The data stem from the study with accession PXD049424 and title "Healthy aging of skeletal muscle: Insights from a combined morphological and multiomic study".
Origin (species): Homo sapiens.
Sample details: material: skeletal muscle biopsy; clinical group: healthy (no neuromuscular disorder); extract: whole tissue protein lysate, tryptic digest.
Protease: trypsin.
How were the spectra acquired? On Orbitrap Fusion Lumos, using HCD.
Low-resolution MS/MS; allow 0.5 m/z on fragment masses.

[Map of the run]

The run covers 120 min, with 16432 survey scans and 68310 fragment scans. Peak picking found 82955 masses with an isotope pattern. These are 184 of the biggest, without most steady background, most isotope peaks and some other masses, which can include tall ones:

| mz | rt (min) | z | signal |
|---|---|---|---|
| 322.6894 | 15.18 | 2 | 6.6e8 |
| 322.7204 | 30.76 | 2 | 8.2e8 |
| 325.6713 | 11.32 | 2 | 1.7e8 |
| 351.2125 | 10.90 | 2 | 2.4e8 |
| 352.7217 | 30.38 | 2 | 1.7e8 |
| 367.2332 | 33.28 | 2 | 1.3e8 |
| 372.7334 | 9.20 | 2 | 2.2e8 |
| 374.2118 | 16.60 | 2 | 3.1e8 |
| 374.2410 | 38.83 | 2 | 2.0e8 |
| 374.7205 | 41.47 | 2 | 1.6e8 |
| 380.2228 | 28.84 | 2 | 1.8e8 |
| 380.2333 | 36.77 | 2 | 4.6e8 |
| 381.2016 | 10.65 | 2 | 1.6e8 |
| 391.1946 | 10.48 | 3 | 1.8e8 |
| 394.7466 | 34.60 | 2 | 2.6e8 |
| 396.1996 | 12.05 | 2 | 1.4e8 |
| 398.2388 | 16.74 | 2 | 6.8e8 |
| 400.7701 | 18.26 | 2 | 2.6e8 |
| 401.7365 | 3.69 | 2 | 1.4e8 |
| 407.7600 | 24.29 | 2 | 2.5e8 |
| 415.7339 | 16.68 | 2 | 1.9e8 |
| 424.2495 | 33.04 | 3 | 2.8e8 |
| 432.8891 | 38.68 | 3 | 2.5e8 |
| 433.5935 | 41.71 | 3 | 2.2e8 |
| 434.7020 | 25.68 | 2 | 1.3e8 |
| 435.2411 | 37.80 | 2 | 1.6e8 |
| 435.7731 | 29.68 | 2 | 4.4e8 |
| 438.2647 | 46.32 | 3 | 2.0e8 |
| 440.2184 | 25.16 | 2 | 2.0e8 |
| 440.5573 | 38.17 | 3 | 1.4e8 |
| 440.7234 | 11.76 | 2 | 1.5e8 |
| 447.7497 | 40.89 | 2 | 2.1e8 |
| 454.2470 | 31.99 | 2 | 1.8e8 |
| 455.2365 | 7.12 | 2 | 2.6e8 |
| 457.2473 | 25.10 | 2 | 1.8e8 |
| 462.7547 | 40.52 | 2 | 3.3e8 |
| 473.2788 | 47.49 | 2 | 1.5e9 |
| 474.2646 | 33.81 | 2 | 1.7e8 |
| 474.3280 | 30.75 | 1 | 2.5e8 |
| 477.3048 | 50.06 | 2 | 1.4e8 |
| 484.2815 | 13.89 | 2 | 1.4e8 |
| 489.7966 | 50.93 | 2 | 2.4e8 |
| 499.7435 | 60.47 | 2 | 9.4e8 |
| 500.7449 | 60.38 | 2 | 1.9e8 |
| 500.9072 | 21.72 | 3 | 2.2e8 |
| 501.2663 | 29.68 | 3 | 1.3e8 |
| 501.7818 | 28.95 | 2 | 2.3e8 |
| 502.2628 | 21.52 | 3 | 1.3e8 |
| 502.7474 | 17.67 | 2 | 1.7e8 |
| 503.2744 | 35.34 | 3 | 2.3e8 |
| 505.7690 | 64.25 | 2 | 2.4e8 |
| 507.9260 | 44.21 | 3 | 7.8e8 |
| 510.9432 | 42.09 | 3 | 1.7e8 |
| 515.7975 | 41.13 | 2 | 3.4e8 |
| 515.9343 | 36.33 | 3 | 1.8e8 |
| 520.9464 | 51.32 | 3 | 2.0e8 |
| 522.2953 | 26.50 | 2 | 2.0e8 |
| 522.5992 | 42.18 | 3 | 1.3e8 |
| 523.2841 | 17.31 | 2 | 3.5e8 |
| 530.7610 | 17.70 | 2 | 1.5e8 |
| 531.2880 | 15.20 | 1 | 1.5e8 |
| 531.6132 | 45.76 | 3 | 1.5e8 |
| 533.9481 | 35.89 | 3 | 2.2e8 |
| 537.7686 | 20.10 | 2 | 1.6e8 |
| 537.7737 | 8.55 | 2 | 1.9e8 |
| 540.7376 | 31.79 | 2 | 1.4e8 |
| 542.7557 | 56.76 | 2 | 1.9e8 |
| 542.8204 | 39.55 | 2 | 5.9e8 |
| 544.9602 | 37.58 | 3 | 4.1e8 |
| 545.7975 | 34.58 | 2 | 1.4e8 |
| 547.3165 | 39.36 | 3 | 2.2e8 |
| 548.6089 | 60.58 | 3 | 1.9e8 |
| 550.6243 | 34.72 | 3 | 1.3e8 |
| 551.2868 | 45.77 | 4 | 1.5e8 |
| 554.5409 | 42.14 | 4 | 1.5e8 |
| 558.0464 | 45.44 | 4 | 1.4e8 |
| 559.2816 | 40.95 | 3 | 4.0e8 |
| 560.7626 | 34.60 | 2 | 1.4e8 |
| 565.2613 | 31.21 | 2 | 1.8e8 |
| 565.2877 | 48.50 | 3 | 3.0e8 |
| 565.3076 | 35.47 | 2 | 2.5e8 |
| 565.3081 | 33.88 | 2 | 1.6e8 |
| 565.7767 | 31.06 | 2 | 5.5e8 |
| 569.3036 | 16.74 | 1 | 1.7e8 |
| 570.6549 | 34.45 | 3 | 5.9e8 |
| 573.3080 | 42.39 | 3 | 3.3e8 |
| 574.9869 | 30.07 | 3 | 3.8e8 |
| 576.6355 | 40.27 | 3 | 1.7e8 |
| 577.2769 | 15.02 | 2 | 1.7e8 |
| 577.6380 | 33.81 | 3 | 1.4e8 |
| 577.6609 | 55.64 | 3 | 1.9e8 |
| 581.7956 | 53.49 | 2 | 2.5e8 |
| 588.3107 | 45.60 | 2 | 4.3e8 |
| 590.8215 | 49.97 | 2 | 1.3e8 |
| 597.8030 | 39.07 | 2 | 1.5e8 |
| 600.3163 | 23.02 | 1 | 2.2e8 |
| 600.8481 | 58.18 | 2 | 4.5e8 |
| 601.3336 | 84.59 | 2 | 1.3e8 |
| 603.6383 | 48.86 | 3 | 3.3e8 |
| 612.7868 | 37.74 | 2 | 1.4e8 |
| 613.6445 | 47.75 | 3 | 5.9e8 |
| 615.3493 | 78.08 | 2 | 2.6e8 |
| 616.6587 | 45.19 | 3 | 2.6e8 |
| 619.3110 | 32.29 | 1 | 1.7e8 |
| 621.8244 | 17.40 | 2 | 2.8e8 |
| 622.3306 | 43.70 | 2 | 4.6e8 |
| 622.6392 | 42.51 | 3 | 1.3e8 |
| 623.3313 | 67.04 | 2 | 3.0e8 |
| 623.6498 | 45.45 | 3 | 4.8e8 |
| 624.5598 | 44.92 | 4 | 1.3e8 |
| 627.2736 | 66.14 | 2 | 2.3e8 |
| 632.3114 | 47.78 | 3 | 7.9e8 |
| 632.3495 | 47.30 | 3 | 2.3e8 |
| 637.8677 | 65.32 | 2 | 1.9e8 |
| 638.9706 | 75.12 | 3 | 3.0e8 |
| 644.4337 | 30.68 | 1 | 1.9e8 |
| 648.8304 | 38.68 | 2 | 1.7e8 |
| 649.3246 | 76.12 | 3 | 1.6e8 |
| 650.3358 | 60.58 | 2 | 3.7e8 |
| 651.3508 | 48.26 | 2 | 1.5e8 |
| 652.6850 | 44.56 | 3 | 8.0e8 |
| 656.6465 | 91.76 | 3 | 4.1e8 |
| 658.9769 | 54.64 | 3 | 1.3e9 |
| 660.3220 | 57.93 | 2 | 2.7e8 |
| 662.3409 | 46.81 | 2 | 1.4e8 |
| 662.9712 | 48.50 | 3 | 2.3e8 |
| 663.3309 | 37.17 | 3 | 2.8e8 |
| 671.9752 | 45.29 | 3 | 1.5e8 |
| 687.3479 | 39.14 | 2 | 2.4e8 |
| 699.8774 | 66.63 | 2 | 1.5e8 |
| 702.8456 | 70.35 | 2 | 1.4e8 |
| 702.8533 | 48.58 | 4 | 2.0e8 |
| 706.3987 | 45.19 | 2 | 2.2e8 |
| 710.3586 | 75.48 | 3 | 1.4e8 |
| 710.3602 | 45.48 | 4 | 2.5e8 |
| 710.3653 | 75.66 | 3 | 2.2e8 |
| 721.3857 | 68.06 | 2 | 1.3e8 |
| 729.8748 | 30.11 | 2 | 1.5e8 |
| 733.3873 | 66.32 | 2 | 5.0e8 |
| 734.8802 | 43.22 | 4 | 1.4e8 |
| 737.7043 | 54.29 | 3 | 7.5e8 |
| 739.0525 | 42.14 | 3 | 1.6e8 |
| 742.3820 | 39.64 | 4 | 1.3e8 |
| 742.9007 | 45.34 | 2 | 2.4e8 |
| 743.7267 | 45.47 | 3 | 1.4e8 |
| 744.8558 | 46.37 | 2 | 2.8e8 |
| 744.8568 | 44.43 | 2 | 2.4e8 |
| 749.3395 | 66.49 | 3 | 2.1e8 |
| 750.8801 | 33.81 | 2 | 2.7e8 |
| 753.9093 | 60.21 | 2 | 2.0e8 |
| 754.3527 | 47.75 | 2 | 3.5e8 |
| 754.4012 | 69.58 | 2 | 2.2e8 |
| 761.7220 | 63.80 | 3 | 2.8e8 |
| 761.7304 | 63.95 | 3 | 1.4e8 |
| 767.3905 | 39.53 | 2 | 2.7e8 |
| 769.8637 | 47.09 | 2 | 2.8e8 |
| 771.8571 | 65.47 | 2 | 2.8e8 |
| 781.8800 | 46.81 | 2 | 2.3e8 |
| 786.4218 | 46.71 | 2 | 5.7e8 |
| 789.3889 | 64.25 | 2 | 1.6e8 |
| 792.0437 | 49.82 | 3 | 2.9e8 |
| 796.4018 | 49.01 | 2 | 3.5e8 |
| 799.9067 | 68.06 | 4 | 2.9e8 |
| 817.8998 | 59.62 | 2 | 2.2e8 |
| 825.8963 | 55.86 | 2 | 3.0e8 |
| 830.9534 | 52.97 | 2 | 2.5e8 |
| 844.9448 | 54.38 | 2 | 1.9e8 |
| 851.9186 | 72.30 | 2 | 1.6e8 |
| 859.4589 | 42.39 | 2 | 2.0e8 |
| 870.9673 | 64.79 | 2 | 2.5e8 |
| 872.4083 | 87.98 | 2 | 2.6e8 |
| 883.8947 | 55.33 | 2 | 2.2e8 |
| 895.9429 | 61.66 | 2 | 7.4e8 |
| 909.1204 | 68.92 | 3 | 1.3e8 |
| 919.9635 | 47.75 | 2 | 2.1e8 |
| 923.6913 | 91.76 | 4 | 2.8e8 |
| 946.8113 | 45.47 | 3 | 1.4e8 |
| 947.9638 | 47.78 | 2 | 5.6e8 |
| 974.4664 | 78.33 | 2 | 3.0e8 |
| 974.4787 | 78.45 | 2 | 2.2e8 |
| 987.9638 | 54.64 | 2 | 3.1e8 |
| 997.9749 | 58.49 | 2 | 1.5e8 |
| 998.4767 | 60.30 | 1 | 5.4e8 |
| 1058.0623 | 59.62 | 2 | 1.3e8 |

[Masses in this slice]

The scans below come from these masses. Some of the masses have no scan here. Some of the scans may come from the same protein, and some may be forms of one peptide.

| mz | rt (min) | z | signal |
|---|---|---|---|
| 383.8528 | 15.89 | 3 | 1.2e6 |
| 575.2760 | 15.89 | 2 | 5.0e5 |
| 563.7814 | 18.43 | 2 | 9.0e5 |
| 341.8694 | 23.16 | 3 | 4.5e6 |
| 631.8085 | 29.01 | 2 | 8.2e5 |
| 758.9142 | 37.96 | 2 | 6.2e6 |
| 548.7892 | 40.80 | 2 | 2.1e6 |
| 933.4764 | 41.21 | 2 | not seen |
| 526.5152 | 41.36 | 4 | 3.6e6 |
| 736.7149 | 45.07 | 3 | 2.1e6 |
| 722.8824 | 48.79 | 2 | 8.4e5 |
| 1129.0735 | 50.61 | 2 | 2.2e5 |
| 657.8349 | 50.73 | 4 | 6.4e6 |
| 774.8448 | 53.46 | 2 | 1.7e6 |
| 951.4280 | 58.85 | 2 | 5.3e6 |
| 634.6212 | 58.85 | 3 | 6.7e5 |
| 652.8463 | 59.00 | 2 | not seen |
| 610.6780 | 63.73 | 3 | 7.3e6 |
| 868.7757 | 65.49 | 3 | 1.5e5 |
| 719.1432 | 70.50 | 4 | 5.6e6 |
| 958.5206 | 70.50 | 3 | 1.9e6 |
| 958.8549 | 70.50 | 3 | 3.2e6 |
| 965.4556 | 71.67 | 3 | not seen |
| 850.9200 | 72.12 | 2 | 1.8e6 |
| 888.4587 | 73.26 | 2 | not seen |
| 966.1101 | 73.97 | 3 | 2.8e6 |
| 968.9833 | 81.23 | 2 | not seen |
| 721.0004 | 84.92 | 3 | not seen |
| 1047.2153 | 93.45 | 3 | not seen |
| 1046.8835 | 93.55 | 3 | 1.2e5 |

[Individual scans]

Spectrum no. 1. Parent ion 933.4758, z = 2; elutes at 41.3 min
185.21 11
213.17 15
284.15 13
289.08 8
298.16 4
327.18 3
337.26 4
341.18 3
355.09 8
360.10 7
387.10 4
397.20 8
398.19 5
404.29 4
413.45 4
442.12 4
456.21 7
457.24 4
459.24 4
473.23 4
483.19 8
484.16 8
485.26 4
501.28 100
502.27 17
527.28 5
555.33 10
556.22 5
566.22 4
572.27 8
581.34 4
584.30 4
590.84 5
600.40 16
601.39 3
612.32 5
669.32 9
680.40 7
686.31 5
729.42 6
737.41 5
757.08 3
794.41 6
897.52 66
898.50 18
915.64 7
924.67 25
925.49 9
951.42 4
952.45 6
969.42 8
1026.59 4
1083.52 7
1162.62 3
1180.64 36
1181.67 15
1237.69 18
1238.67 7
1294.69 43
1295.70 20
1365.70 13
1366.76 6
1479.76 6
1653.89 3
Fragment annotation: 404.29: y4, 600.40: y6 +VP, 729.42: y7 +E, 897.52: y9 +PA, 1026.59: y10 +E, 1083.52: y11 +G, 1180.64: y12 +P, 590.84: y12^2, 1237.69: y13 +G, 1294.69: y14 +G, 1479.76: y16 +NA, 1653.89: y18 +AC, 213.17: b2 +VL, 284.15: b3 +A, 572.27: b6 +CNA, 686.31: b8 +GG, 969.42: b11 +PGE, 1162.62: y12-H2O, 483.19: b5-H2O, 555.33: b6-NH3, 612.32: b7-NH3, 669.32: b8-NH3, 951.42: b11-H2O, 952.45: b11-NH3, 185.21: a2, 473.23: a5, 501.28: y5 or b5, 1365.70: y15 or b15, 924.67: precursor-H2O^2, 556.22: b6-NH3 M+1, 898.50: y9 M+1, 1181.67: y12 M+1, 1295.70: y14 M+1
Candidates:
  VLACNAGGPGEPAEVPGTVK (90%)
From: Titin (TTN, Q8WZ42)

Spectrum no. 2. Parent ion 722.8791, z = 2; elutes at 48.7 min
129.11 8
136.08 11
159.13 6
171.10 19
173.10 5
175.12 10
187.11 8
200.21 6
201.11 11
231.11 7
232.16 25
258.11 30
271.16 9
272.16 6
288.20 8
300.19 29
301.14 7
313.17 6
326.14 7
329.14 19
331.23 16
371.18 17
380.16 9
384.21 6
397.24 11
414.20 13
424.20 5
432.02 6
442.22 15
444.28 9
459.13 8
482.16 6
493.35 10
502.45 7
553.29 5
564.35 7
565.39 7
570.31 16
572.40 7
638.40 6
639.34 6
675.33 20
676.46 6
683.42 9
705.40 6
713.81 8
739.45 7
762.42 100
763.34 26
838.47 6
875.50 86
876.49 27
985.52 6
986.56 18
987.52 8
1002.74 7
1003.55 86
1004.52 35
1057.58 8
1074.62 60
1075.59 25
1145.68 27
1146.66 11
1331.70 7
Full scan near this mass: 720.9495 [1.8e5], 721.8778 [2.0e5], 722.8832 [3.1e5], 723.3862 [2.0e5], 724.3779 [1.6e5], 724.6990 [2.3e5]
Fragment annotation: 175.12: y1 +R, 232.16: y2 +G, 331.23: y3 +V, 444.28: y4 +I, 572.40: y5 +Q, 675.33: y6 +C, 762.42: y7 +S, 875.50: y8 +L, 1003.55: y9 +Q, 502.45: y9^2, 1074.62: y10 +A, 1145.68: y11 +A, 1331.70: y13 +GE, 171.10: b2 +LG, 300.19: b3 +E, 371.18: b4 +A, 442.22: b5 +A, 570.31: b6 +Q, 683.42: b7 +L, 313.17: y3-H2O, 985.52: y9-H2O, 986.56: y9-NH3, 493.35: y9-H2O^2, 1057.58: y10-NH3, 564.35: y11-H2O^2, 424.20: b5-H2O, 553.29: b6-NH3, 414.20: a5, 713.81: precursor-H2O^2, 676.46: y6 M+1, 763.34: y7 M+1, 876.49: y8 M+1, 987.52: y9-NH3 M+1, 1004.52: y9 M+1, 1075.59: y10 M+1, 1146.66: y11 M+1
Candidates:
  LGEAAQLSCQIVGR (90%)
From: Titin (TTN, Q8WZ42)

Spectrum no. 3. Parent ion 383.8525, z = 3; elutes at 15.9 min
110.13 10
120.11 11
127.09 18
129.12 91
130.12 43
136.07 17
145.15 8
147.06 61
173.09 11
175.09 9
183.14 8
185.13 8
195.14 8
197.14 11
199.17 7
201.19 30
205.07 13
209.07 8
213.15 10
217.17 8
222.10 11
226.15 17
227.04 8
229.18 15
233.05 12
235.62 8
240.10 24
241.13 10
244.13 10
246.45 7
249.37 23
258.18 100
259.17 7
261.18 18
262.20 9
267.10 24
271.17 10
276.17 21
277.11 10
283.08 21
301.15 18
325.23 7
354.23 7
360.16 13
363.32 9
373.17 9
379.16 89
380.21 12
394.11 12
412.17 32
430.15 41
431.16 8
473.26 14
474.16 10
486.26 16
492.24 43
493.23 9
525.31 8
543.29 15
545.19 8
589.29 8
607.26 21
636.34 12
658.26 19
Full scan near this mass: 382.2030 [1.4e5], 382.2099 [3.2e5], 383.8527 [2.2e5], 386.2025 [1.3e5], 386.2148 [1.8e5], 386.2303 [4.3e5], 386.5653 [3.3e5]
Fragment annotation: 147.06: y1 +K, 276.17: y2 +E, 379.16: y3 +C, 492.24: y4 +L, 607.26: y5 +D, 173.09: b2 +GD, 301.15: b3 +K, 430.15: b4 +E, 543.29: b5 +L, 658.26: b6 +D, 129.12: y1-H2O, 258.18: y2-H2O, 412.17: b4-H2O, 525.31: b5-H2O, 145.15: a2, 380.21: y3 M+1, 431.16: b4 M+1, 493.23: y4 M+1
Candidates:
  GDKELDLCEK (90%)
From: Titin (TTN, Q8WZ42)

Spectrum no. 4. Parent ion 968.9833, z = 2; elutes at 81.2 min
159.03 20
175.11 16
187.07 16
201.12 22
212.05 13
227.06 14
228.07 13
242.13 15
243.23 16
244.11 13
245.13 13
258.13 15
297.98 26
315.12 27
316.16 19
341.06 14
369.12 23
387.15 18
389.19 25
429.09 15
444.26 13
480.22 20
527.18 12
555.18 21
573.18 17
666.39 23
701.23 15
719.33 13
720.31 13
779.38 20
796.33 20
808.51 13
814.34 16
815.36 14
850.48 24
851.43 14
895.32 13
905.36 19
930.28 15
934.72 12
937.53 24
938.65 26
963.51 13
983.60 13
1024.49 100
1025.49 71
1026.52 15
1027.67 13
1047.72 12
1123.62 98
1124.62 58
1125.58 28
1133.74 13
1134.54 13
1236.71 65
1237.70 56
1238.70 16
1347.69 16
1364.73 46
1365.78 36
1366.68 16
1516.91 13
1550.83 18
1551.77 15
Fragment annotation: 175.11: y1 +R, 480.22: y4 +TTC, 666.39: y6 +SV, 779.38: y7 +I, 850.48: y8 +A, 937.53: y9 +S, 1024.49: y10 +S, 1123.62: y11 +V, 1236.71: y12 +L, 1364.73: y13 +Q, 1550.83: y14 +W, 187.07: b2 +EG, 258.13: b3 +A, 387.15: b4 +E, 573.18: b5 +W, 701.23: b6 +Q, 814.34: b7 +L, 1347.69: y13-NH3, 369.12: b4-H2O, 555.18: b5-H2O, 796.33: b7-H2O, 851.43: y8 M+1, 1025.49: y10 M+1, 1124.62: y11 M+1, 1237.70: y12 M+1, 1365.78: y13 M+1, 1551.77: y14 M+1
Candidates:
  EGAEWQLVSSAISVTTCR (90%)
From: Titin (TTN, Q8WZ42)

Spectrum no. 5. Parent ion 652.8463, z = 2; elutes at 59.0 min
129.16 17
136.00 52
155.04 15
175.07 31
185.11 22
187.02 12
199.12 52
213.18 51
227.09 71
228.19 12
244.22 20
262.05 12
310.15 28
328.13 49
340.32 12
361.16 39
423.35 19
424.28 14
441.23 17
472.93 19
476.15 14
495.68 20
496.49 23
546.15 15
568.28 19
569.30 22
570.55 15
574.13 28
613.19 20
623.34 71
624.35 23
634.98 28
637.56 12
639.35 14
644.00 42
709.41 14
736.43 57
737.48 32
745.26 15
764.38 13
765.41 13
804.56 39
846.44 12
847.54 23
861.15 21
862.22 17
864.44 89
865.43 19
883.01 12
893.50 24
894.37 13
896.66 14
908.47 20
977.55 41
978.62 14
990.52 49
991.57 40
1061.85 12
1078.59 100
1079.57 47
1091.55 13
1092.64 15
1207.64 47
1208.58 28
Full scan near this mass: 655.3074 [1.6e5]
Fragment annotation: 175.07: y1 +R, 262.05: y2 +S, 361.16: y3 +V, 476.15: y4 +D, 623.34: y5 +F, 736.43: y6 +I, 864.44: y7 +Q, 977.55: y8 +L, 1078.59: y9 +T, 1207.64: y10 +E, 227.09: b2 +PE, 328.13: b3 +T, 441.23: b4 +L, 569.30: b5 +Q, 244.22: y2-H2O, 846.44: y7-H2O, 310.15: b3-H2O, 199.12: a2, 644.00: precursor-H2O^2, 624.35: y5 M+1, 737.48: y6 M+1, 865.43: y7 M+1, 978.62: y8 M+1, 1079.57: y9 M+1, 1208.58: y10 M+1
Candidates:
  PETLQIFDVSR (99%)
From: Titin (TTN, Q8WZ42)

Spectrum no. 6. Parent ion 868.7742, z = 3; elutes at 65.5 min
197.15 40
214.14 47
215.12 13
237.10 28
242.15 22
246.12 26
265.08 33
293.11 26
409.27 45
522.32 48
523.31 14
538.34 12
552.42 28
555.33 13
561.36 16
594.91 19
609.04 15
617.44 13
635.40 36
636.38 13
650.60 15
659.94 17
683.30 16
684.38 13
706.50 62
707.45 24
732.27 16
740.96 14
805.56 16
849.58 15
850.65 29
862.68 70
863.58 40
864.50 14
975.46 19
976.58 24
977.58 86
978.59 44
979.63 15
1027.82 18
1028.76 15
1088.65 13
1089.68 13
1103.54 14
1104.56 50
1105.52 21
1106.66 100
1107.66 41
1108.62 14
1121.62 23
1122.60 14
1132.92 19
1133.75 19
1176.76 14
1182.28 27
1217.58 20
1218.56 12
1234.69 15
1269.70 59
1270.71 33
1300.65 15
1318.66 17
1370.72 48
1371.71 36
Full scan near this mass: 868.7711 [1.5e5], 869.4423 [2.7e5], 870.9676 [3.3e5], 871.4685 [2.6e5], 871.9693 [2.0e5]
Fragment annotation: 246.12: y2 +VK, 409.27: y3 +Y, 522.32: y4 +L, 635.40: y5 +I, 706.50: y6 +A, 805.56: y7 +V, 862.68: y8 +G, 977.58: y9 +D, 1106.66: y10 +E, 1269.70: y11 +Y, 1370.72: y12 +T, 1182.28: y20^2, 242.15: b2 +QL, 1121.62: b9, 561.36: b9^2, 1234.69: b10 +I, 617.44: y5-H2O, 1088.65: y10-H2O, 555.33: b5-NH3, 683.30: b6-H2O, 975.46: b8-NH3, 1103.54: b9-H2O, 1217.58: b10-NH3, 1318.66: b11-NH3, 740.96: b12-H2O^2, 976.58: b17-H2O^2, 214.14: a2, 523.31: y4 M+1, 636.38: y5 M+1, 707.45: y6 M+1, 863.58: y8 M+1, 978.59: y9 M+1, 1107.66: y10 M+1, 1122.60: b9 M+1, 1218.56: b10-NH3 M+1, 1270.71: y11 M+1, 1371.71: y12 M+1
Candidates:
  QLENSEKYEITYEDGVAILYVK (99%)
From: Titin (TTN, Q8WZ42)

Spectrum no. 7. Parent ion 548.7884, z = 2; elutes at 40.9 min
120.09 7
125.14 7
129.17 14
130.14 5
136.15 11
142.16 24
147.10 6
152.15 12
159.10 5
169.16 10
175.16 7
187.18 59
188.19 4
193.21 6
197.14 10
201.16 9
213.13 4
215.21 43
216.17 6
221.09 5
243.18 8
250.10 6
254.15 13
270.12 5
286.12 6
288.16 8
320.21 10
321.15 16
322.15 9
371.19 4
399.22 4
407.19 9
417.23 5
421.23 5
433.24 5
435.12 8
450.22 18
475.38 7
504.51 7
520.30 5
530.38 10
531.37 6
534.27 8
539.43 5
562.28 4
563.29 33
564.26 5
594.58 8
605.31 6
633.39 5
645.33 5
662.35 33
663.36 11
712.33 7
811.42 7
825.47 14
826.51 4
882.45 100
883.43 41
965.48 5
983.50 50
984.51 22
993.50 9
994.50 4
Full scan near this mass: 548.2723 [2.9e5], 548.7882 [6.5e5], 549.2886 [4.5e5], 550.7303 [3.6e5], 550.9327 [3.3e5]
Fragment annotation: 147.10: y1 +K, 250.10: y2 +C, 321.15: y3 +A, 450.22: y4 +E, 563.29: y5 +L, 662.35: y6 +V, 825.47: y7 +Y, 882.45: y8 +G, 983.50: y9 +T, 215.21: b2 +LT, 435.12: b4 +GY, 534.27: b5 +V, 129.17: y1-H2O, 645.33: y6-NH3, 965.48: y9-H2O, 197.14: b2-H2O, 254.15: b3-H2O, 417.23: b4-H2O, 187.18: a2, 407.19: a4, 136.15: imm. Y, 564.26: y5 M+1, 663.36: y6 M+1, 826.51: y7 M+1, 883.43: y8 M+1, 984.51: y9 M+1
Candidates:
  LTGYVLEACK (90%)
From: Titin (TTN, Q8WZ42)

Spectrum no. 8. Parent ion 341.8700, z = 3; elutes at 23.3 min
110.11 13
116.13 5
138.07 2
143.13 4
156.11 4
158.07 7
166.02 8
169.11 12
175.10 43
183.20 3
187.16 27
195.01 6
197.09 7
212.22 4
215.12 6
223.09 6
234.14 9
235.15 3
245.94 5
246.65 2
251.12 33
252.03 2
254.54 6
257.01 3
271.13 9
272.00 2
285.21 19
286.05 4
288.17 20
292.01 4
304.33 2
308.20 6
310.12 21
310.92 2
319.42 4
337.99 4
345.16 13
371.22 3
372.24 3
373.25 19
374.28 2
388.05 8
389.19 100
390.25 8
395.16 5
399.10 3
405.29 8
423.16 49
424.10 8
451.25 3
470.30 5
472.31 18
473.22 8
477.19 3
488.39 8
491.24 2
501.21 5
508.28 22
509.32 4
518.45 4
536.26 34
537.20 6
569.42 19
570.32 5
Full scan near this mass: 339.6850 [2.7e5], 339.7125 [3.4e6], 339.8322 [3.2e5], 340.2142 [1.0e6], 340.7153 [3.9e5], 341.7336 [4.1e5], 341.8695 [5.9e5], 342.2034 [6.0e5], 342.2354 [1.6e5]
Fragment annotation: 175.10: y1 +R, 288.17: y2 +I, 389.19: y3 +T, 488.39: y4 +V, 251.12: b2 +LH, 308.20: b3 +G, 423.16: b4 +D, 536.26: b5 +L, 271.13: y2-NH3, 371.22: y3-H2O, 223.09: a2, 110.11: imm. H, 390.25: y3 M+1, 424.10: b4 M+1, 537.20: b5 M+1
Candidates:
  LHGDLVTIR (99%)
From: Titin (TTN, Q8WZ42)

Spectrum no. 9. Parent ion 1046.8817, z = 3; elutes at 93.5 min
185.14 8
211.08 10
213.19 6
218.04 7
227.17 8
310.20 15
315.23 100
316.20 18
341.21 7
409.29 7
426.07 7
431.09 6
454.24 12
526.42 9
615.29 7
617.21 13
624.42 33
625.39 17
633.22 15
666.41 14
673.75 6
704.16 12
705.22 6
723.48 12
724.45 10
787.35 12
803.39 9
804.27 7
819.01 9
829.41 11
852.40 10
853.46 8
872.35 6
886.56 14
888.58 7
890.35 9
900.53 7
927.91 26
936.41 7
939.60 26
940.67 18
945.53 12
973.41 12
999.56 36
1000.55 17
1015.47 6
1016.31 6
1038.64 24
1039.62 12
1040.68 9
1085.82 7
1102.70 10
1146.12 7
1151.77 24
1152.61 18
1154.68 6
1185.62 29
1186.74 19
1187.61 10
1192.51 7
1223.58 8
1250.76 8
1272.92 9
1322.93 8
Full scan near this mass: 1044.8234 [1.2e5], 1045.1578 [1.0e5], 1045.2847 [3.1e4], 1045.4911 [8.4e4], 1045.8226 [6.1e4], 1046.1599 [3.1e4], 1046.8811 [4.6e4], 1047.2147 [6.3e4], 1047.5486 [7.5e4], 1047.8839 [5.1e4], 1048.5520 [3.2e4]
Fragment annotation: 218.04: y2 +AK, 315.23: y3 +P, 624.42: y6 +PLV, 723.48: y7 +V, 939.60: y9 +SE, 1038.64: y10 +V, 1151.77: y11 +L, 1250.76: y12 +V, 213.19: b2 +VL, 310.20: b3 +P, 666.41: b6 +ENI, 829.41: b7 +Y, 886.56: b8 +G, 999.56: b9 +I, 1185.62: b11 +GE, 900.53: b17-H2O^2, 185.14: a2, 852.40: y8 or b16^2, 625.39: y6 M+1, 940.67: y9 M+1, 1000.55: b9 M+1, 1039.62: y10 M+1, 1152.61: y11 M+1, 1186.74: b11 M+1
Candidates:
  VLPENIYGIGEPCETSDAVLVSEVPLVPAK (90%)
From: Titin (TTN, Q8WZ42)

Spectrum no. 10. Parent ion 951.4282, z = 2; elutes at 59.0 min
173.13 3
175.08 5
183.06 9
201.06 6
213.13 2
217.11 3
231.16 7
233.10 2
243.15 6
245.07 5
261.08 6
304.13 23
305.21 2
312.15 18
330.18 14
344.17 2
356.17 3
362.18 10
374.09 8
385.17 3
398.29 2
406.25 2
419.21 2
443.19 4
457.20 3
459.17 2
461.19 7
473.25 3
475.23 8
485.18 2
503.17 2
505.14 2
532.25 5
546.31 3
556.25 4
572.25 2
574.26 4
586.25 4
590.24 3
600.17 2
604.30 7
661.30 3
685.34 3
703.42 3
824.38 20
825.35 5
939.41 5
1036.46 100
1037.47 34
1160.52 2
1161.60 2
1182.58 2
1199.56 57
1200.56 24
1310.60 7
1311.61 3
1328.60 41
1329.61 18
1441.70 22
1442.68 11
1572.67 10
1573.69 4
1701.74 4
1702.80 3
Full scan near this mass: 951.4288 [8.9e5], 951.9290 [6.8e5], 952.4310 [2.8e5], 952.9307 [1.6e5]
Fragment annotation: 175.08: y1 +R, 304.13: y2 +E, 419.21: y3 +D, 532.25: y4 +L, 661.30: y5 +E, 824.38: y6 +Y, 939.41: y7 +D, 1036.46: y8 +P, 1199.56: y9 +Y, 600.17: y9^2, 1328.60: y10 +E, 1441.70: y11 +L, 1572.67: y12 +M, 1701.74: y13 +E, 201.06: b2 +VT, 330.18: b3 +E, 461.19: b4 +M, 574.26: b5 +L, 703.42: b6 +E, 1182.58: y9-NH3, 1310.60: y10-H2O, 183.06: b2-H2O, 312.15: b3-H2O, 443.19: b4-H2O, 556.25: b5-H2O, 685.34: b6-H2O, 173.13: a2, 546.31: a5, 825.35: y6 M+1, 1037.47: y8 M+1, 1200.56: y9 M+1, 1329.61: y10 M+1, 1442.68: y11 M+1, 1573.69: y12 M+1, 1702.80: y13 M+1
Candidates:
  VTEMLEYPDYELDER (99%)
From: Titin (TTN, Q8WZ42)

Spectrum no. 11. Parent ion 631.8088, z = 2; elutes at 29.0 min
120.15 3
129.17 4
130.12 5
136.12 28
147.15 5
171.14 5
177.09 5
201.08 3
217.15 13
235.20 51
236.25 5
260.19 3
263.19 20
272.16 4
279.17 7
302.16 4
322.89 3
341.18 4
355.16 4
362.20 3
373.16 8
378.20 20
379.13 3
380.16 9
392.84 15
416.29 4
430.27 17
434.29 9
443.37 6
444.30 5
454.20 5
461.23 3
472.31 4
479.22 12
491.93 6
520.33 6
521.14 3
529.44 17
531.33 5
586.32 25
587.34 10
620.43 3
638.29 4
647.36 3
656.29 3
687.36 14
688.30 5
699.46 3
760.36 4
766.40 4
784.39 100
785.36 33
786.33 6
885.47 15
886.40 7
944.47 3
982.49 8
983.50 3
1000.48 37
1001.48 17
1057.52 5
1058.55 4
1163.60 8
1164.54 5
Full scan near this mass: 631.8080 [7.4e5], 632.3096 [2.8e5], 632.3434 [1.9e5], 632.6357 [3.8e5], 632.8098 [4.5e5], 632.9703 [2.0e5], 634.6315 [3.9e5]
Fragment annotation: 147.15: y1 +K, 430.27: y4 +PSV, 687.36: y7 +GPC, 784.39: y8 +P, 392.84: y8^2, 885.47: y9 +T, 443.37: y9^2, 1000.48: y10 +D, 1163.60: y11 +Y, 263.19: b2 +VY, 378.20: b3 +D, 479.22: b4 +T, 129.17: y1-H2O, 130.12: y1-NH3, 766.40: y8-H2O, 434.29: y9-H2O^2, 982.49: y10-H2O, 461.23: b4-H2O, 235.20: a2, 136.12: imm. Y, 379.13: b3 M+1, 688.30: y7 M+1, 785.36: y8 M+1, 886.40: y9 M+1, 1001.48: y10 M+1, 1164.54: y11 M+1
Candidates:
  VYDTPGPCPSVK (90%)
From: Titin (TTN, Q8WZ42)

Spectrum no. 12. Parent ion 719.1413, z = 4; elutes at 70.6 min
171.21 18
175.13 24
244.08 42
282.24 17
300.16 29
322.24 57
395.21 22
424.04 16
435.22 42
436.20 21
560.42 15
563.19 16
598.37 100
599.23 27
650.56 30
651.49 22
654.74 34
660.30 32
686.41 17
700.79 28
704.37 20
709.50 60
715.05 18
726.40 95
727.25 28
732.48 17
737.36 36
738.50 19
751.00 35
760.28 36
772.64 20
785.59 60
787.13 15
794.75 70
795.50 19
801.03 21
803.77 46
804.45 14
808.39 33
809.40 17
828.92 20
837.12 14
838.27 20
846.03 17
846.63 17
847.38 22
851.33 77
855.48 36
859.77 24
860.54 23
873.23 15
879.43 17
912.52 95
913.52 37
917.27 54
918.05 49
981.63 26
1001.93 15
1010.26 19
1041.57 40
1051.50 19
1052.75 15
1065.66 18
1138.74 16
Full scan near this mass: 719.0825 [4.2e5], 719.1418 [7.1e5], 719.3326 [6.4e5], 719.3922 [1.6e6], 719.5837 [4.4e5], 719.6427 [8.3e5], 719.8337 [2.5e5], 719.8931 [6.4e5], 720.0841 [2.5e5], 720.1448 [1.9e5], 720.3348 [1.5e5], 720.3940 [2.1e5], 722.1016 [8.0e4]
Fragment annotation: 175.13: y1 +R, 322.24: y2 +F, 435.22: y3 +L, 598.37: y4 +Y, 726.40: y5 +Q, 855.48: y6 +E, 912.52: y7 +G, 1041.57: y8 +E, 828.92: y14^2, 300.16: b3 +VVT, 660.30: b12^2, 709.50: b13^2 +V, 760.28: b14^2 +T, 803.77: b15^2 +S, 917.27: b17^2 +LN, 981.63: b18^2 +E, 654.74: b18^3, 1010.26: b19^2 +G, 1138.74: b21^2 +EQ, 282.24: b3-H2O, 395.21: b4-H2O, 751.00: b14-H2O^2, 1065.66: b20-H2O^2, 171.21: a2, 599.23: y4 M+1, 727.25: y5 M+1, 913.52: y7 M+1
Candidates:
  VVTLKPTVLEHTVTSLNEGEQYLFR (99%)
From: Titin (TTN, Q8WZ42)

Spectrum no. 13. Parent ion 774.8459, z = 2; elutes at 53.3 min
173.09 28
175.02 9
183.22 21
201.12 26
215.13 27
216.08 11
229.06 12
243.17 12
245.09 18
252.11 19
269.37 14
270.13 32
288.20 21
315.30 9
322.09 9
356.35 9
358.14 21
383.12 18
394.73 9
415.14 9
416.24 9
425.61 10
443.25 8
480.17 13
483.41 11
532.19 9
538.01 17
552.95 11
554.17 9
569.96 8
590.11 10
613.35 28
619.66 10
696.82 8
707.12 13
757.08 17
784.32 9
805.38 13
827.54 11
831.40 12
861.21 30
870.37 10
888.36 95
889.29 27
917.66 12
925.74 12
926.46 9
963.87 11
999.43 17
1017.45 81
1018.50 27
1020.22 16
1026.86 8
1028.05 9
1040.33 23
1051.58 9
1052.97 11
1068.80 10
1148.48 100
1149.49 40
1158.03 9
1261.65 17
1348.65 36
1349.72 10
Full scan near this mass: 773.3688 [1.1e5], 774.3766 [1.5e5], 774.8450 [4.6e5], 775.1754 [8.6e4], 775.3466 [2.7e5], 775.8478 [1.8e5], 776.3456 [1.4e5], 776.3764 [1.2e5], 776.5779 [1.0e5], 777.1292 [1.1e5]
Fragment annotation: 175.02: y1 +R, 322.09: y2 +F, 613.35: y4 +YQ, 831.40: y6 +CD, 416.24: y6^2, 888.36: y7 +G, 1017.45: y8 +E, 1148.48: y9 +M, 1261.65: y10 +L, 1348.65: y11 +S, 201.12: b2 +VT, 288.20: b3 +S, 532.19: b5 +LM, 870.37: y7-H2O, 999.43: y8-H2O, 183.22: b2-H2O, 270.13: b3-H2O, 173.09: a2, 889.29: y7 M+1, 1018.50: y8 M+1, 1149.49: y9 M+1, 1349.72: y11 M+1
Candidates:
  VTSLMEGCDYQFR (90%)
From: Titin (TTN, Q8WZ42)

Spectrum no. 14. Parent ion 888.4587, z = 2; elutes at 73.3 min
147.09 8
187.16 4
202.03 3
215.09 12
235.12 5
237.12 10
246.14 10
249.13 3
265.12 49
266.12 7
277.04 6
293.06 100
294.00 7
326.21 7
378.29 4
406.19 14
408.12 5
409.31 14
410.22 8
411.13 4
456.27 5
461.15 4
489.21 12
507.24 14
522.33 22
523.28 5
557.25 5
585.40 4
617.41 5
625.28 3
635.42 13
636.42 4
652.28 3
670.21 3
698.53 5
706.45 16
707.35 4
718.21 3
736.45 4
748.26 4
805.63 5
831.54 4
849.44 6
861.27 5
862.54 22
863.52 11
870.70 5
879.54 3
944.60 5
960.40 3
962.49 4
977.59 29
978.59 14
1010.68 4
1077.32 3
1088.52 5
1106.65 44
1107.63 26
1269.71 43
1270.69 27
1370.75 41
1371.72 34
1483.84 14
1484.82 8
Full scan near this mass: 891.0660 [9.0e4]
Compared with scan 6, the neutral mass is about 828.40 Da lighter. The peaks in common include scan 6's y5, y6, y7, y8, y9, y10, y11 and y12. Moved by the same mass: scan 6's b9 to 293.06 (b2 here), b10 to 406.19 (b3 here).
Fragment annotation: 147.09: y1 +K, 246.14: y2 +V, 409.31: y3 +Y, 522.33: y4 +L, 635.42: y5 +I, 706.45: y6 +A, 805.63: y7 +V, 862.54: y8 +G, 977.59: y9 +D, 1106.65: y10 +E, 1269.71: y11 +Y, 1370.75: y12 +T, 1483.84: y13 +I, 293.06: b2 +YE, 406.19: b3 +I, 507.24: b4 +T, 670.21: b5 +Y, 617.41: y5-H2O, 1088.52: y10-H2O, 489.21: b4-H2O, 652.28: b5-H2O, 265.12: a2, 378.29: a3, 879.54: precursor-H2O^2, 523.28: y4 M+1, 636.42: y5 M+1, 707.35: y6 M+1, 863.52: y8 M+1, 978.59: y9 M+1, 1107.63: y10 M+1, 1270.69: y11 M+1, 1371.72: y12 M+1, 1484.82: y13 M+1
Candidates:
  YEITYEDGVAILYVK (99%)
From: Titin (TTN, Q8WZ42)

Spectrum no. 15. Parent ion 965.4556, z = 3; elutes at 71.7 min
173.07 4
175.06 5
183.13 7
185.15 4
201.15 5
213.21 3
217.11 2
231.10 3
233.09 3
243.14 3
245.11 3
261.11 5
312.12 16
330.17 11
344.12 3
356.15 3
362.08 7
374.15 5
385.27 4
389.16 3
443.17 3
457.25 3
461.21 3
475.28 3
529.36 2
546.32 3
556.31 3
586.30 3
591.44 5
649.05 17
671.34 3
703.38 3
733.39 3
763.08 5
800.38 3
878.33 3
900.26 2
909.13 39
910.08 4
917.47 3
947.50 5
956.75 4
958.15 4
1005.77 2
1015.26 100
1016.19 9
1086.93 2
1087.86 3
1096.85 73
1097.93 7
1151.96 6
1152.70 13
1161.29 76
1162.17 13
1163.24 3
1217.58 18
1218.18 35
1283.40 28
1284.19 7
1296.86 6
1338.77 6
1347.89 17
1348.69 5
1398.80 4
Against scan 10, this peptide measures about 992.50 Da heavier. The peaks in common include that scan's b2, b3, b4 and y1. Moved by the same mass, divided by the ion's charge: that scan's y2 to 1296.86 (y10 here), y9^2 to 1096.85 (y17^2 here).
Fragment annotation: 175.06: y1 +R, 591.44: y5, 1296.86: y10, 649.05: y10^2, 763.08: y12^2 +LD, 909.13: y14^2 +YE, 1015.26: y16^2 +PD, 1096.85: y17^2 +Y, 1161.29: y18^2 +E, 1217.58: y19^2 +L, 1283.40: y20^2 +M, 1347.89: y21^2 +E, 201.15: b2 +VT, 330.17: b3 +E, 461.21: b4 +M, 1152.70: b18^2, 183.13: b2-H2O, 312.12: b3-H2O, 443.17: b4-H2O, 556.31: b5-H2O, 173.07: a2
Candidates:
  VTEMLEYPDYELDERYQEGIFVR (99%)
From: Titin (TTN, Q8WZ42)

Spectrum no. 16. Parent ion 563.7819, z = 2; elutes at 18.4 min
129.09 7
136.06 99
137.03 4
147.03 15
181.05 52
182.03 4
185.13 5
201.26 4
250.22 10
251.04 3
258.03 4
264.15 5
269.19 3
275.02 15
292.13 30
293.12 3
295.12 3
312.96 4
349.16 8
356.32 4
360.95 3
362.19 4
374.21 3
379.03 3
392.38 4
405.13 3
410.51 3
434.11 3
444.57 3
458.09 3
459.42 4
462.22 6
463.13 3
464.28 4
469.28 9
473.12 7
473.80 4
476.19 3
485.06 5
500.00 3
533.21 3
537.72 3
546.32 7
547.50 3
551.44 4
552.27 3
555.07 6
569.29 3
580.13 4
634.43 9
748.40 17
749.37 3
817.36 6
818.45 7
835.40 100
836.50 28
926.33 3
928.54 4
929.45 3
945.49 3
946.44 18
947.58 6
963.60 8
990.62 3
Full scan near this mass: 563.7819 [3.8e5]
Fragment annotation: 147.03: y1 +K, 250.22: y2 +C, 349.16: y3 +V, 462.22: y4 +L, 634.43: y6 +AT, 748.40: y7 +N, 835.40: y8 +S, 963.60: y9 +Q, 292.13: b2 +YQ, 379.03: b3 +S, 129.09: y1-H2O, 817.36: y8-H2O, 818.45: y8-NH3, 945.49: y9-H2O, 946.44: y9-NH3, 275.02: b2-NH3, 362.19: b3-NH3, 476.19: b4-NH3, 264.15: a2, 749.37: y7 M+1, 836.50: y8 M+1, 947.58: y9-NH3 M+1
Candidates:
  YQSNATLVCK (90%)
From: Titin (TTN, Q8WZ42)

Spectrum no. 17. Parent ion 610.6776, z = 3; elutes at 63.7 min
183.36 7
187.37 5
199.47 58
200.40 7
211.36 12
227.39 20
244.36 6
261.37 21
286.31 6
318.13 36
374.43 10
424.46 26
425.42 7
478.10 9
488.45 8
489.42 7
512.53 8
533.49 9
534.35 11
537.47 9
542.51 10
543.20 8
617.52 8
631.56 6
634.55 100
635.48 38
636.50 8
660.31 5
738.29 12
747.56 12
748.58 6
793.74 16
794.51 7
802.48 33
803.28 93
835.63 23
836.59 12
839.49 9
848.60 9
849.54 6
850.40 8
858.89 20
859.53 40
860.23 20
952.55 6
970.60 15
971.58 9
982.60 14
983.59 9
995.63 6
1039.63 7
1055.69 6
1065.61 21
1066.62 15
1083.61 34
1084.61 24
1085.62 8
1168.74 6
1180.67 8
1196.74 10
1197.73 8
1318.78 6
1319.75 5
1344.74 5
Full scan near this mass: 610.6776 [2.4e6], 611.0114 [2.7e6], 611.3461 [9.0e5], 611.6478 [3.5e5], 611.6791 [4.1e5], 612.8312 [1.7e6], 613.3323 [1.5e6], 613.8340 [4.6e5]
Fragment annotation: 261.37: y2 +NK, 424.46: y3 +Y, 537.47: y4 +L, 634.55: y5 +P, 318.13: y5^2, 747.56: y6 +L, 374.43: y6^2, 848.60: y7 +T, 995.63: y8 +F, 1318.78: y11 +PPE, 660.31: y11^2, 738.29: y12^2 +R, 802.48: y13^2 +E, 858.89: y14^2 +L, 227.39: b2 +LL, 512.53: b4 +ER, 835.63: b7 +PPE, 982.60: b8 +F, 1083.61: b9 +T, 542.51: b9^2, 1196.74: b10 +L, 244.36: y2-NH3, 617.52: y5-NH3, 793.74: y13-H2O^2, 533.49: b9-H2O^2, 199.47: a2, 425.42: y3 M+1, 635.48: y5 M+1, 748.58: y6 M+1, 836.59: b7 M+1, 849.54: y7 M+1, 983.59: b8 M+1, 1084.61: b9 M+1, 1197.73: b10 M+1, 1319.75: y11 M+1
Candidates:
  LLERPPEFTLPLYNK (99%)
From: Titin (TTN, Q8WZ42)

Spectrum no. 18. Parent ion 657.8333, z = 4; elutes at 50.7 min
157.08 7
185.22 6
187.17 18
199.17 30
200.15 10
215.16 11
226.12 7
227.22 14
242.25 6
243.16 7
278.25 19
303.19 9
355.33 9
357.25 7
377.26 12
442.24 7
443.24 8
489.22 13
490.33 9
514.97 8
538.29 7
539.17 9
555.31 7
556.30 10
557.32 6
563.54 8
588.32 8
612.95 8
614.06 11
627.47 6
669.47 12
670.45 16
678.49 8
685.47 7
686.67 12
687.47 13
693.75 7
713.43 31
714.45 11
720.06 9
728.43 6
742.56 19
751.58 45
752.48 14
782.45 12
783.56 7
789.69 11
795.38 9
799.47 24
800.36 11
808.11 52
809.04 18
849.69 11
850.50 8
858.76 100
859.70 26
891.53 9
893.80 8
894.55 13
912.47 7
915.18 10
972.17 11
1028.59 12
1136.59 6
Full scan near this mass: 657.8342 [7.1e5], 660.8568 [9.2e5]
Fragment annotation: 278.25: y2 +MK, 377.26: y3 +V, 490.33: y4 +L, 627.47: y5 +H, 728.43: y6 +T, 891.53: y7 +Y, 1028.59: y8 +H, 514.97: y8^2, 751.58: y12^2, 808.11: y13^2 +I, 858.76: y14^2 +T, 915.18: y15^2 +I, 972.17: y16^2 +N, 227.22: b2 +LL, 355.33: b3 +Q, 556.30: b5 +NS, 799.47: b7 +EN, 912.47: b8 +I, 713.43: b18^3, 742.56: y12-H2O^2, 538.29: b5-H2O, 782.45: b7-NH3, 894.55: b8-H2O, 199.17: a2, 783.56: b7-NH3 M+1, 800.36: b7 M+1
Candidates:
  LLQNSENITIENTEHYTHLVMK as its M+1 isotope (85%)
  none of these (15%)
From: Titin (TTN, Q8WZ42)

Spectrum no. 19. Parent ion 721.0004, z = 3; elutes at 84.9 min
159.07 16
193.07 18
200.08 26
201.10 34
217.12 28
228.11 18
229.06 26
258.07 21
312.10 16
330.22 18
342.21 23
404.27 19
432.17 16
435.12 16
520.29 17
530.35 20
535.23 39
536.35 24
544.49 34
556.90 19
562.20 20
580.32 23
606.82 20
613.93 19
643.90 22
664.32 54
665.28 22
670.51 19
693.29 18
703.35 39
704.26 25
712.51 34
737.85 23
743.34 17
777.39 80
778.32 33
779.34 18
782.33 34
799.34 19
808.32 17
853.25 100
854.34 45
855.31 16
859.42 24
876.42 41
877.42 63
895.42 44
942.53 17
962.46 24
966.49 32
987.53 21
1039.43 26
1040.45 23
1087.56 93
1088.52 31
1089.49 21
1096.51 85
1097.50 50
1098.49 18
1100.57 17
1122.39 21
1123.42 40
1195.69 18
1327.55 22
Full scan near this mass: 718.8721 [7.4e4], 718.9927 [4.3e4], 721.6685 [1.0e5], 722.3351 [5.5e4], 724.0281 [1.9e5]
Fragment annotation: 404.27: y3 +QEK, 535.23: y4 +M, 664.32: y5 +E, 777.39: y6 +L, 876.42: y7 +V, 1039.43: y8 +Y, 520.29: y8^2, 1096.51: y9 +G, 1195.69: y10 +V, 712.51: y12^2 +DI, 877.42: y16^2, 580.32: b5, 853.25: b8 +GTD, 966.49: b9 +I, 1122.39: b11 +VG, 693.29: b13^2 +YV, 258.07: y2-H2O, 859.42: y7-NH3, 217.12: a2, 562.20: b5-H2O or b11^2, 665.28: y5 M+1, 778.32: y6 M+1, 854.34: b8 M+1, 1097.50: y9 M+1
Candidates:
  PM[+15.9949]YDGGTDIVGYVLEMQEK (85%)
  P[+15.9949]MYDGGTDIVGYVLEMQEK (15%)
From: Titin (TTN, Q8WZ42)

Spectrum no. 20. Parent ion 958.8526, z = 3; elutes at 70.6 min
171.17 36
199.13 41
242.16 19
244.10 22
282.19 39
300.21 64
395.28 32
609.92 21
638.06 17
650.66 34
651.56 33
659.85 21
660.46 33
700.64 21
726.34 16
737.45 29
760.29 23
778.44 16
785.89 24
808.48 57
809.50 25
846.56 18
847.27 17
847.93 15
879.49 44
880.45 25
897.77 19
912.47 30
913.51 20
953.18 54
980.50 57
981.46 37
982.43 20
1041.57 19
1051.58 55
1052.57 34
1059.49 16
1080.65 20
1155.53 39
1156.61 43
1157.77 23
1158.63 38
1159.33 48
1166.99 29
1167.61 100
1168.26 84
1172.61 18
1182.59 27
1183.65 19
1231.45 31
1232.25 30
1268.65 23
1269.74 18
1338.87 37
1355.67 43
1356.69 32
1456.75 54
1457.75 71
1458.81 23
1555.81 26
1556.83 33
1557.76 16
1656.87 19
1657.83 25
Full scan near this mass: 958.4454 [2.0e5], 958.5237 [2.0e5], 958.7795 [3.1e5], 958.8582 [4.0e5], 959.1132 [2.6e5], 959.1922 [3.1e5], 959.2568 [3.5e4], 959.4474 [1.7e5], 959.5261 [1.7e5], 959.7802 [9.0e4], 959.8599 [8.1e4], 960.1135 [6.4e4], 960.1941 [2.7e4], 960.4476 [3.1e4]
Fragment annotation: 726.34: y5, 912.47: y7 +GE, 1041.57: y8 +E, 1155.53: y9 +N, 1268.65: y10 +L, 1355.67: y11 +S, 1456.75: y12 +T, 1555.81: y13 +V, 1656.87: y14 +T, 897.77: y15^2 +H, 1166.99: y20^2, 1231.45: y21^2 +K, 199.13: b2 +VV, 300.21: b3 +T, 1080.65: b10, 659.85: b12^2 +HT, 760.29: b14^2 +VT, 282.19: b3-H2O, 395.28: b4-H2O, 700.64: b13-H2O^2, 171.17: a2, 778.44: y13^2 or y20^3, 1059.49: y18-NH3^2 or y18-H2O^2, 913.51: y7 M+1, 1269.74: y10 M+1, 1356.69: y11 M+1
Candidates:
  VVTLKPTVLEHTVTSLNEGEQYLFR as its M+1 isotope (90%)
From: Titin (TTN, Q8WZ42)

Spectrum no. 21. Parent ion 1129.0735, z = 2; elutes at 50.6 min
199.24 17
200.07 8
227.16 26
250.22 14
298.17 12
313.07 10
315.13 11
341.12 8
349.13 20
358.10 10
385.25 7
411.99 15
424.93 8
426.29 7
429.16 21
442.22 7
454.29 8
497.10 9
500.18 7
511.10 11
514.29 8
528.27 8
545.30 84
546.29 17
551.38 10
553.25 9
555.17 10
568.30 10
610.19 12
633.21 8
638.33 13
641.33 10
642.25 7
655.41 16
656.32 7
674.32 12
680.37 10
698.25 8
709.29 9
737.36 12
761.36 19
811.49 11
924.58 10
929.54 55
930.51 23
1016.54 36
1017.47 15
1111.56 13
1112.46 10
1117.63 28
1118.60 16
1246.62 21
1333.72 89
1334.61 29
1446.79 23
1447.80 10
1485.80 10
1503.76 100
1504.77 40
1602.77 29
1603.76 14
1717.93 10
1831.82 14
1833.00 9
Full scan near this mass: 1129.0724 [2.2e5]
Fragment annotation: 250.22: y2 +CK, 349.13: y3 +V, 545.30: y5 +PV, 674.32: y6 +E, 761.36: y7 +S, 929.54: y9 +PA, 1016.54: y10 +S, 1117.63: y11 +T, 1246.62: y12 +E, 1333.72: y13 +S, 1446.79: y14 +L, 1503.76: y15 +G, 1602.77: y16 +V, 1717.93: y17 +D, 1831.82: y18 +N, 227.16: b2 +II, 298.17: b3 +A, 426.29: b4 +Q, 655.41: b6 +ND, 811.49: b8 +VG, 924.58: b9 +L, 528.27: y5-NH3, 1485.80: y15-H2O, 638.33: b6-NH3, 737.36: b7-NH3, 199.24: a2, 546.29: y5 M+1, 930.51: y9 M+1, 1017.47: y10 M+1, 1118.60: y11 M+1, 1334.61: y13 M+1, 1447.80: y14 M+1, 1504.77: y15 M+1, 1603.76: y16 M+1, 1833.00: y18 M+1
Candidates:
  IIAQNDVGLSETSPASEPVVCK (90%)
From: Titin (TTN, Q8WZ42)

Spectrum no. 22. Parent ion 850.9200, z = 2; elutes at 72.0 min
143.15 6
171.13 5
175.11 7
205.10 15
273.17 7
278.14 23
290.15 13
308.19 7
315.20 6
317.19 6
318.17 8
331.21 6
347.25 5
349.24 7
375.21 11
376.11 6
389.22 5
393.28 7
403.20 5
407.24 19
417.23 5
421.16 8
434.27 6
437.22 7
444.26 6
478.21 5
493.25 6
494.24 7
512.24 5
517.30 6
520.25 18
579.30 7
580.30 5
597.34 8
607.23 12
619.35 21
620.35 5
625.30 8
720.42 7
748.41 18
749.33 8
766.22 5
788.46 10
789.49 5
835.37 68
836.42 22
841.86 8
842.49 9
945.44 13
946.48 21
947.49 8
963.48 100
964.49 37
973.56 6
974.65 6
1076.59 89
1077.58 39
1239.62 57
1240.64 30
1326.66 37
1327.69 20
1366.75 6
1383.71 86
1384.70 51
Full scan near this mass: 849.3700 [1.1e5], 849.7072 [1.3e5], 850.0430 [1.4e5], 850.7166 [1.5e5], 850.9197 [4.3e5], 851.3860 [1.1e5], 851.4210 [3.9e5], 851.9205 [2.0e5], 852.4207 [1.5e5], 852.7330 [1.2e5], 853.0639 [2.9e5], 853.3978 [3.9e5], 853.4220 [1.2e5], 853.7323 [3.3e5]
Fragment annotation: 175.11: y1 +R, 278.14: y2 +C, 407.24: y3 +E, 520.25: y4 +I, 619.35: y5 +V, 748.41: y6 +E, 835.37: y7 +S, 963.48: y8 +Q, 1076.59: y9 +L, 1239.62: y10 +Y, 1326.66: y11 +S, 1383.71: y12 +G, 205.10: b2 +FG, 318.17: b3 +I, 375.21: b4 +G, 625.30: b6 +SY, 389.22: y3-H2O, 945.44: y8-H2O, 946.48: y8-NH3, 1366.75: y12-NH3, 444.26: b5-H2O, 607.23: b6-H2O, 720.42: b7-H2O, 290.15: a3, 347.25: a4, 434.27: a5, 597.34: a6, 841.86: precursor-H2O^2, 749.33: y6 M+1, 836.42: y7 M+1, 947.49: y8-NH3 M+1, 964.49: y8 M+1, 1077.58: y9 M+1, 1240.64: y10 M+1, 1327.69: y11 M+1, 1384.70: y12 M+1
Candidates:
  FGIGSYLQSEVIECR (90%)
From: Titin (TTN, Q8WZ42)

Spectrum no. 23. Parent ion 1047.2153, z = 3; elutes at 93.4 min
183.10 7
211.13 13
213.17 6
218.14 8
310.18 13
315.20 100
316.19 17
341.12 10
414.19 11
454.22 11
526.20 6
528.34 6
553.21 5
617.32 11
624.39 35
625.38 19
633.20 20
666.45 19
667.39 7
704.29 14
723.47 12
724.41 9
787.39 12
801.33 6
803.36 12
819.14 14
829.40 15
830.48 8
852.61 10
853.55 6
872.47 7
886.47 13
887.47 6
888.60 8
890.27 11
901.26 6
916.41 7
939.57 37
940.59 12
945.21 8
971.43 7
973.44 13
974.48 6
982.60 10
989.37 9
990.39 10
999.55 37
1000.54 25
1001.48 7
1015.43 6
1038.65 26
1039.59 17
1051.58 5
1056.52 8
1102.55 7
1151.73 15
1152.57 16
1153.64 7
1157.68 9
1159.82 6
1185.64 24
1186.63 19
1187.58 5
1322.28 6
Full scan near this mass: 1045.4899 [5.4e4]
Fragment annotation: 218.14: y2 +AK, 315.20: y3 +P, 414.19: y4 +V, 624.39: y6 +PL, 723.47: y7 +V, 852.61: y8 +E, 939.57: y9 +S, 1038.65: y10 +V, 1151.73: y11 +L, 213.17: b2 +VL, 310.18: b3 +P, 553.21: b5 +EN, 666.45: b6 +I, 829.40: b7 +Y, 886.47: b8 +G, 999.55: b9 +I, 1056.52: b10 +G, 1185.64: b11 +E, 945.21: b18^2, 982.60: b9-NH3, 625.38: y6 M+1, 667.39: b6 M+1, 830.48: b7 M+1, 853.55: y8 M+1, 887.47: b8 M+1, 940.59: y9 M+1, 1000.54: b9 M+1, 1186.63: b11 M+1
Candidates:
  VLPENIYGIGEPCETSDAVLVSEVPLVPAK as its M+1 isotope (90%)
From: Titin (TTN, Q8WZ42)

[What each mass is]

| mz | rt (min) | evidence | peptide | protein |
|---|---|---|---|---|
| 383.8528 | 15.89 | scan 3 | GDKELDLCEK | TTN |
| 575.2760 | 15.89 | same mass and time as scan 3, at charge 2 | GDKELDLCEK | TTN |
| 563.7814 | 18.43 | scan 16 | YQSNATLVCK | TTN |
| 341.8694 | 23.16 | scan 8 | LHGDLVTIR | TTN |
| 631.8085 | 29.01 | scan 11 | VYDTPGPCPSVK | TTN |
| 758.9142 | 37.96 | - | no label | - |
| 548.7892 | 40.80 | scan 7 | LTGYVLEACK | TTN |
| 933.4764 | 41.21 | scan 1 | VLACNAGGPGEPAEVPGTVK | TTN |
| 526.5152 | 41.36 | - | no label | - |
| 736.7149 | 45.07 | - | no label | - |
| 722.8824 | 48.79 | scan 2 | LGEAAQLSCQIVGR | TTN |
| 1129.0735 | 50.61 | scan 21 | IIAQNDVGLSETSPASEPVVCK | TTN |
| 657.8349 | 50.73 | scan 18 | LLQNSENITIENTEHYTHLVMK as its M+1 isotope | TTN |
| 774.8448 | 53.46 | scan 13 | VTSLMEGCDYQFR | TTN |
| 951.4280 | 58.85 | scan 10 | VTEMLEYPDYELDER | TTN |
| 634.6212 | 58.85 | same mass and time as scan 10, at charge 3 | VTEMLEYPDYELDER | TTN |
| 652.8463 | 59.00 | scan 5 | PETLQIFDVSR | TTN |
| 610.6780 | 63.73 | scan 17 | LLERPPEFTLPLYNK | TTN |
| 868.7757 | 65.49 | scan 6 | QLENSEKYEITYEDGVAILYVK | TTN |
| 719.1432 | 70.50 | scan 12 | VVTLKPTVLEHTVTSLNEGEQYLFR | TTN |
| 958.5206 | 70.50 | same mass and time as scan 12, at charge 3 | VVTLKPTVLEHTVTSLNEGEQYLFR | TTN |
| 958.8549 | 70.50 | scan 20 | VVTLKPTVLEHTVTSLNEGEQYLFR as its M+1 isotope | TTN |
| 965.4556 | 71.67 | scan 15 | VTEMLEYPDYELDERYQEGIFVR | TTN |
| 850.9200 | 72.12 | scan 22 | FGIGSYLQSEVIECR | TTN |
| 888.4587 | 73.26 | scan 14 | YEITYEDGVAILYVK | TTN |
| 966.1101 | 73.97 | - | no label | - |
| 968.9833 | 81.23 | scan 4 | EGAEWQLVSSAISVTTCR | TTN |
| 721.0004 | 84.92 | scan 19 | PM[+15.9949]YDGGTDIVGYVLEMQEK (site uncertain) | TTN |
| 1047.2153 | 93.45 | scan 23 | VLPENIYGIGEPCETSDAVLVSEVPLVPAK as its M+1 isotope | TTN |
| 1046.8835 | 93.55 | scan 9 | VLPENIYGIGEPCETSDAVLVSEVPLVPAK | TTN |

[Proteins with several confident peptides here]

- Scans 1, 2, 3, 4, 5, 6, 7, 8, 9, 10, 11, 12, 13, 14, 15, 16, 17, 18, 19, 20, 21, 22 and 23: 21 peptides of Titin (TTN, Q8WZ42). These scans cover residues 29979-29987, 30011-30020, 30229-30241, 30292-30310, 30461-30472, 30538-30567, 30593-30602, 30611-30635, 30839-30853, 30862-30872, 31034-31076, 31331-31352, 31473-31486, 31595-31616, 31694-31711, 31868-31877, 32535-32556 and 32612-32626 of its 34350 residues.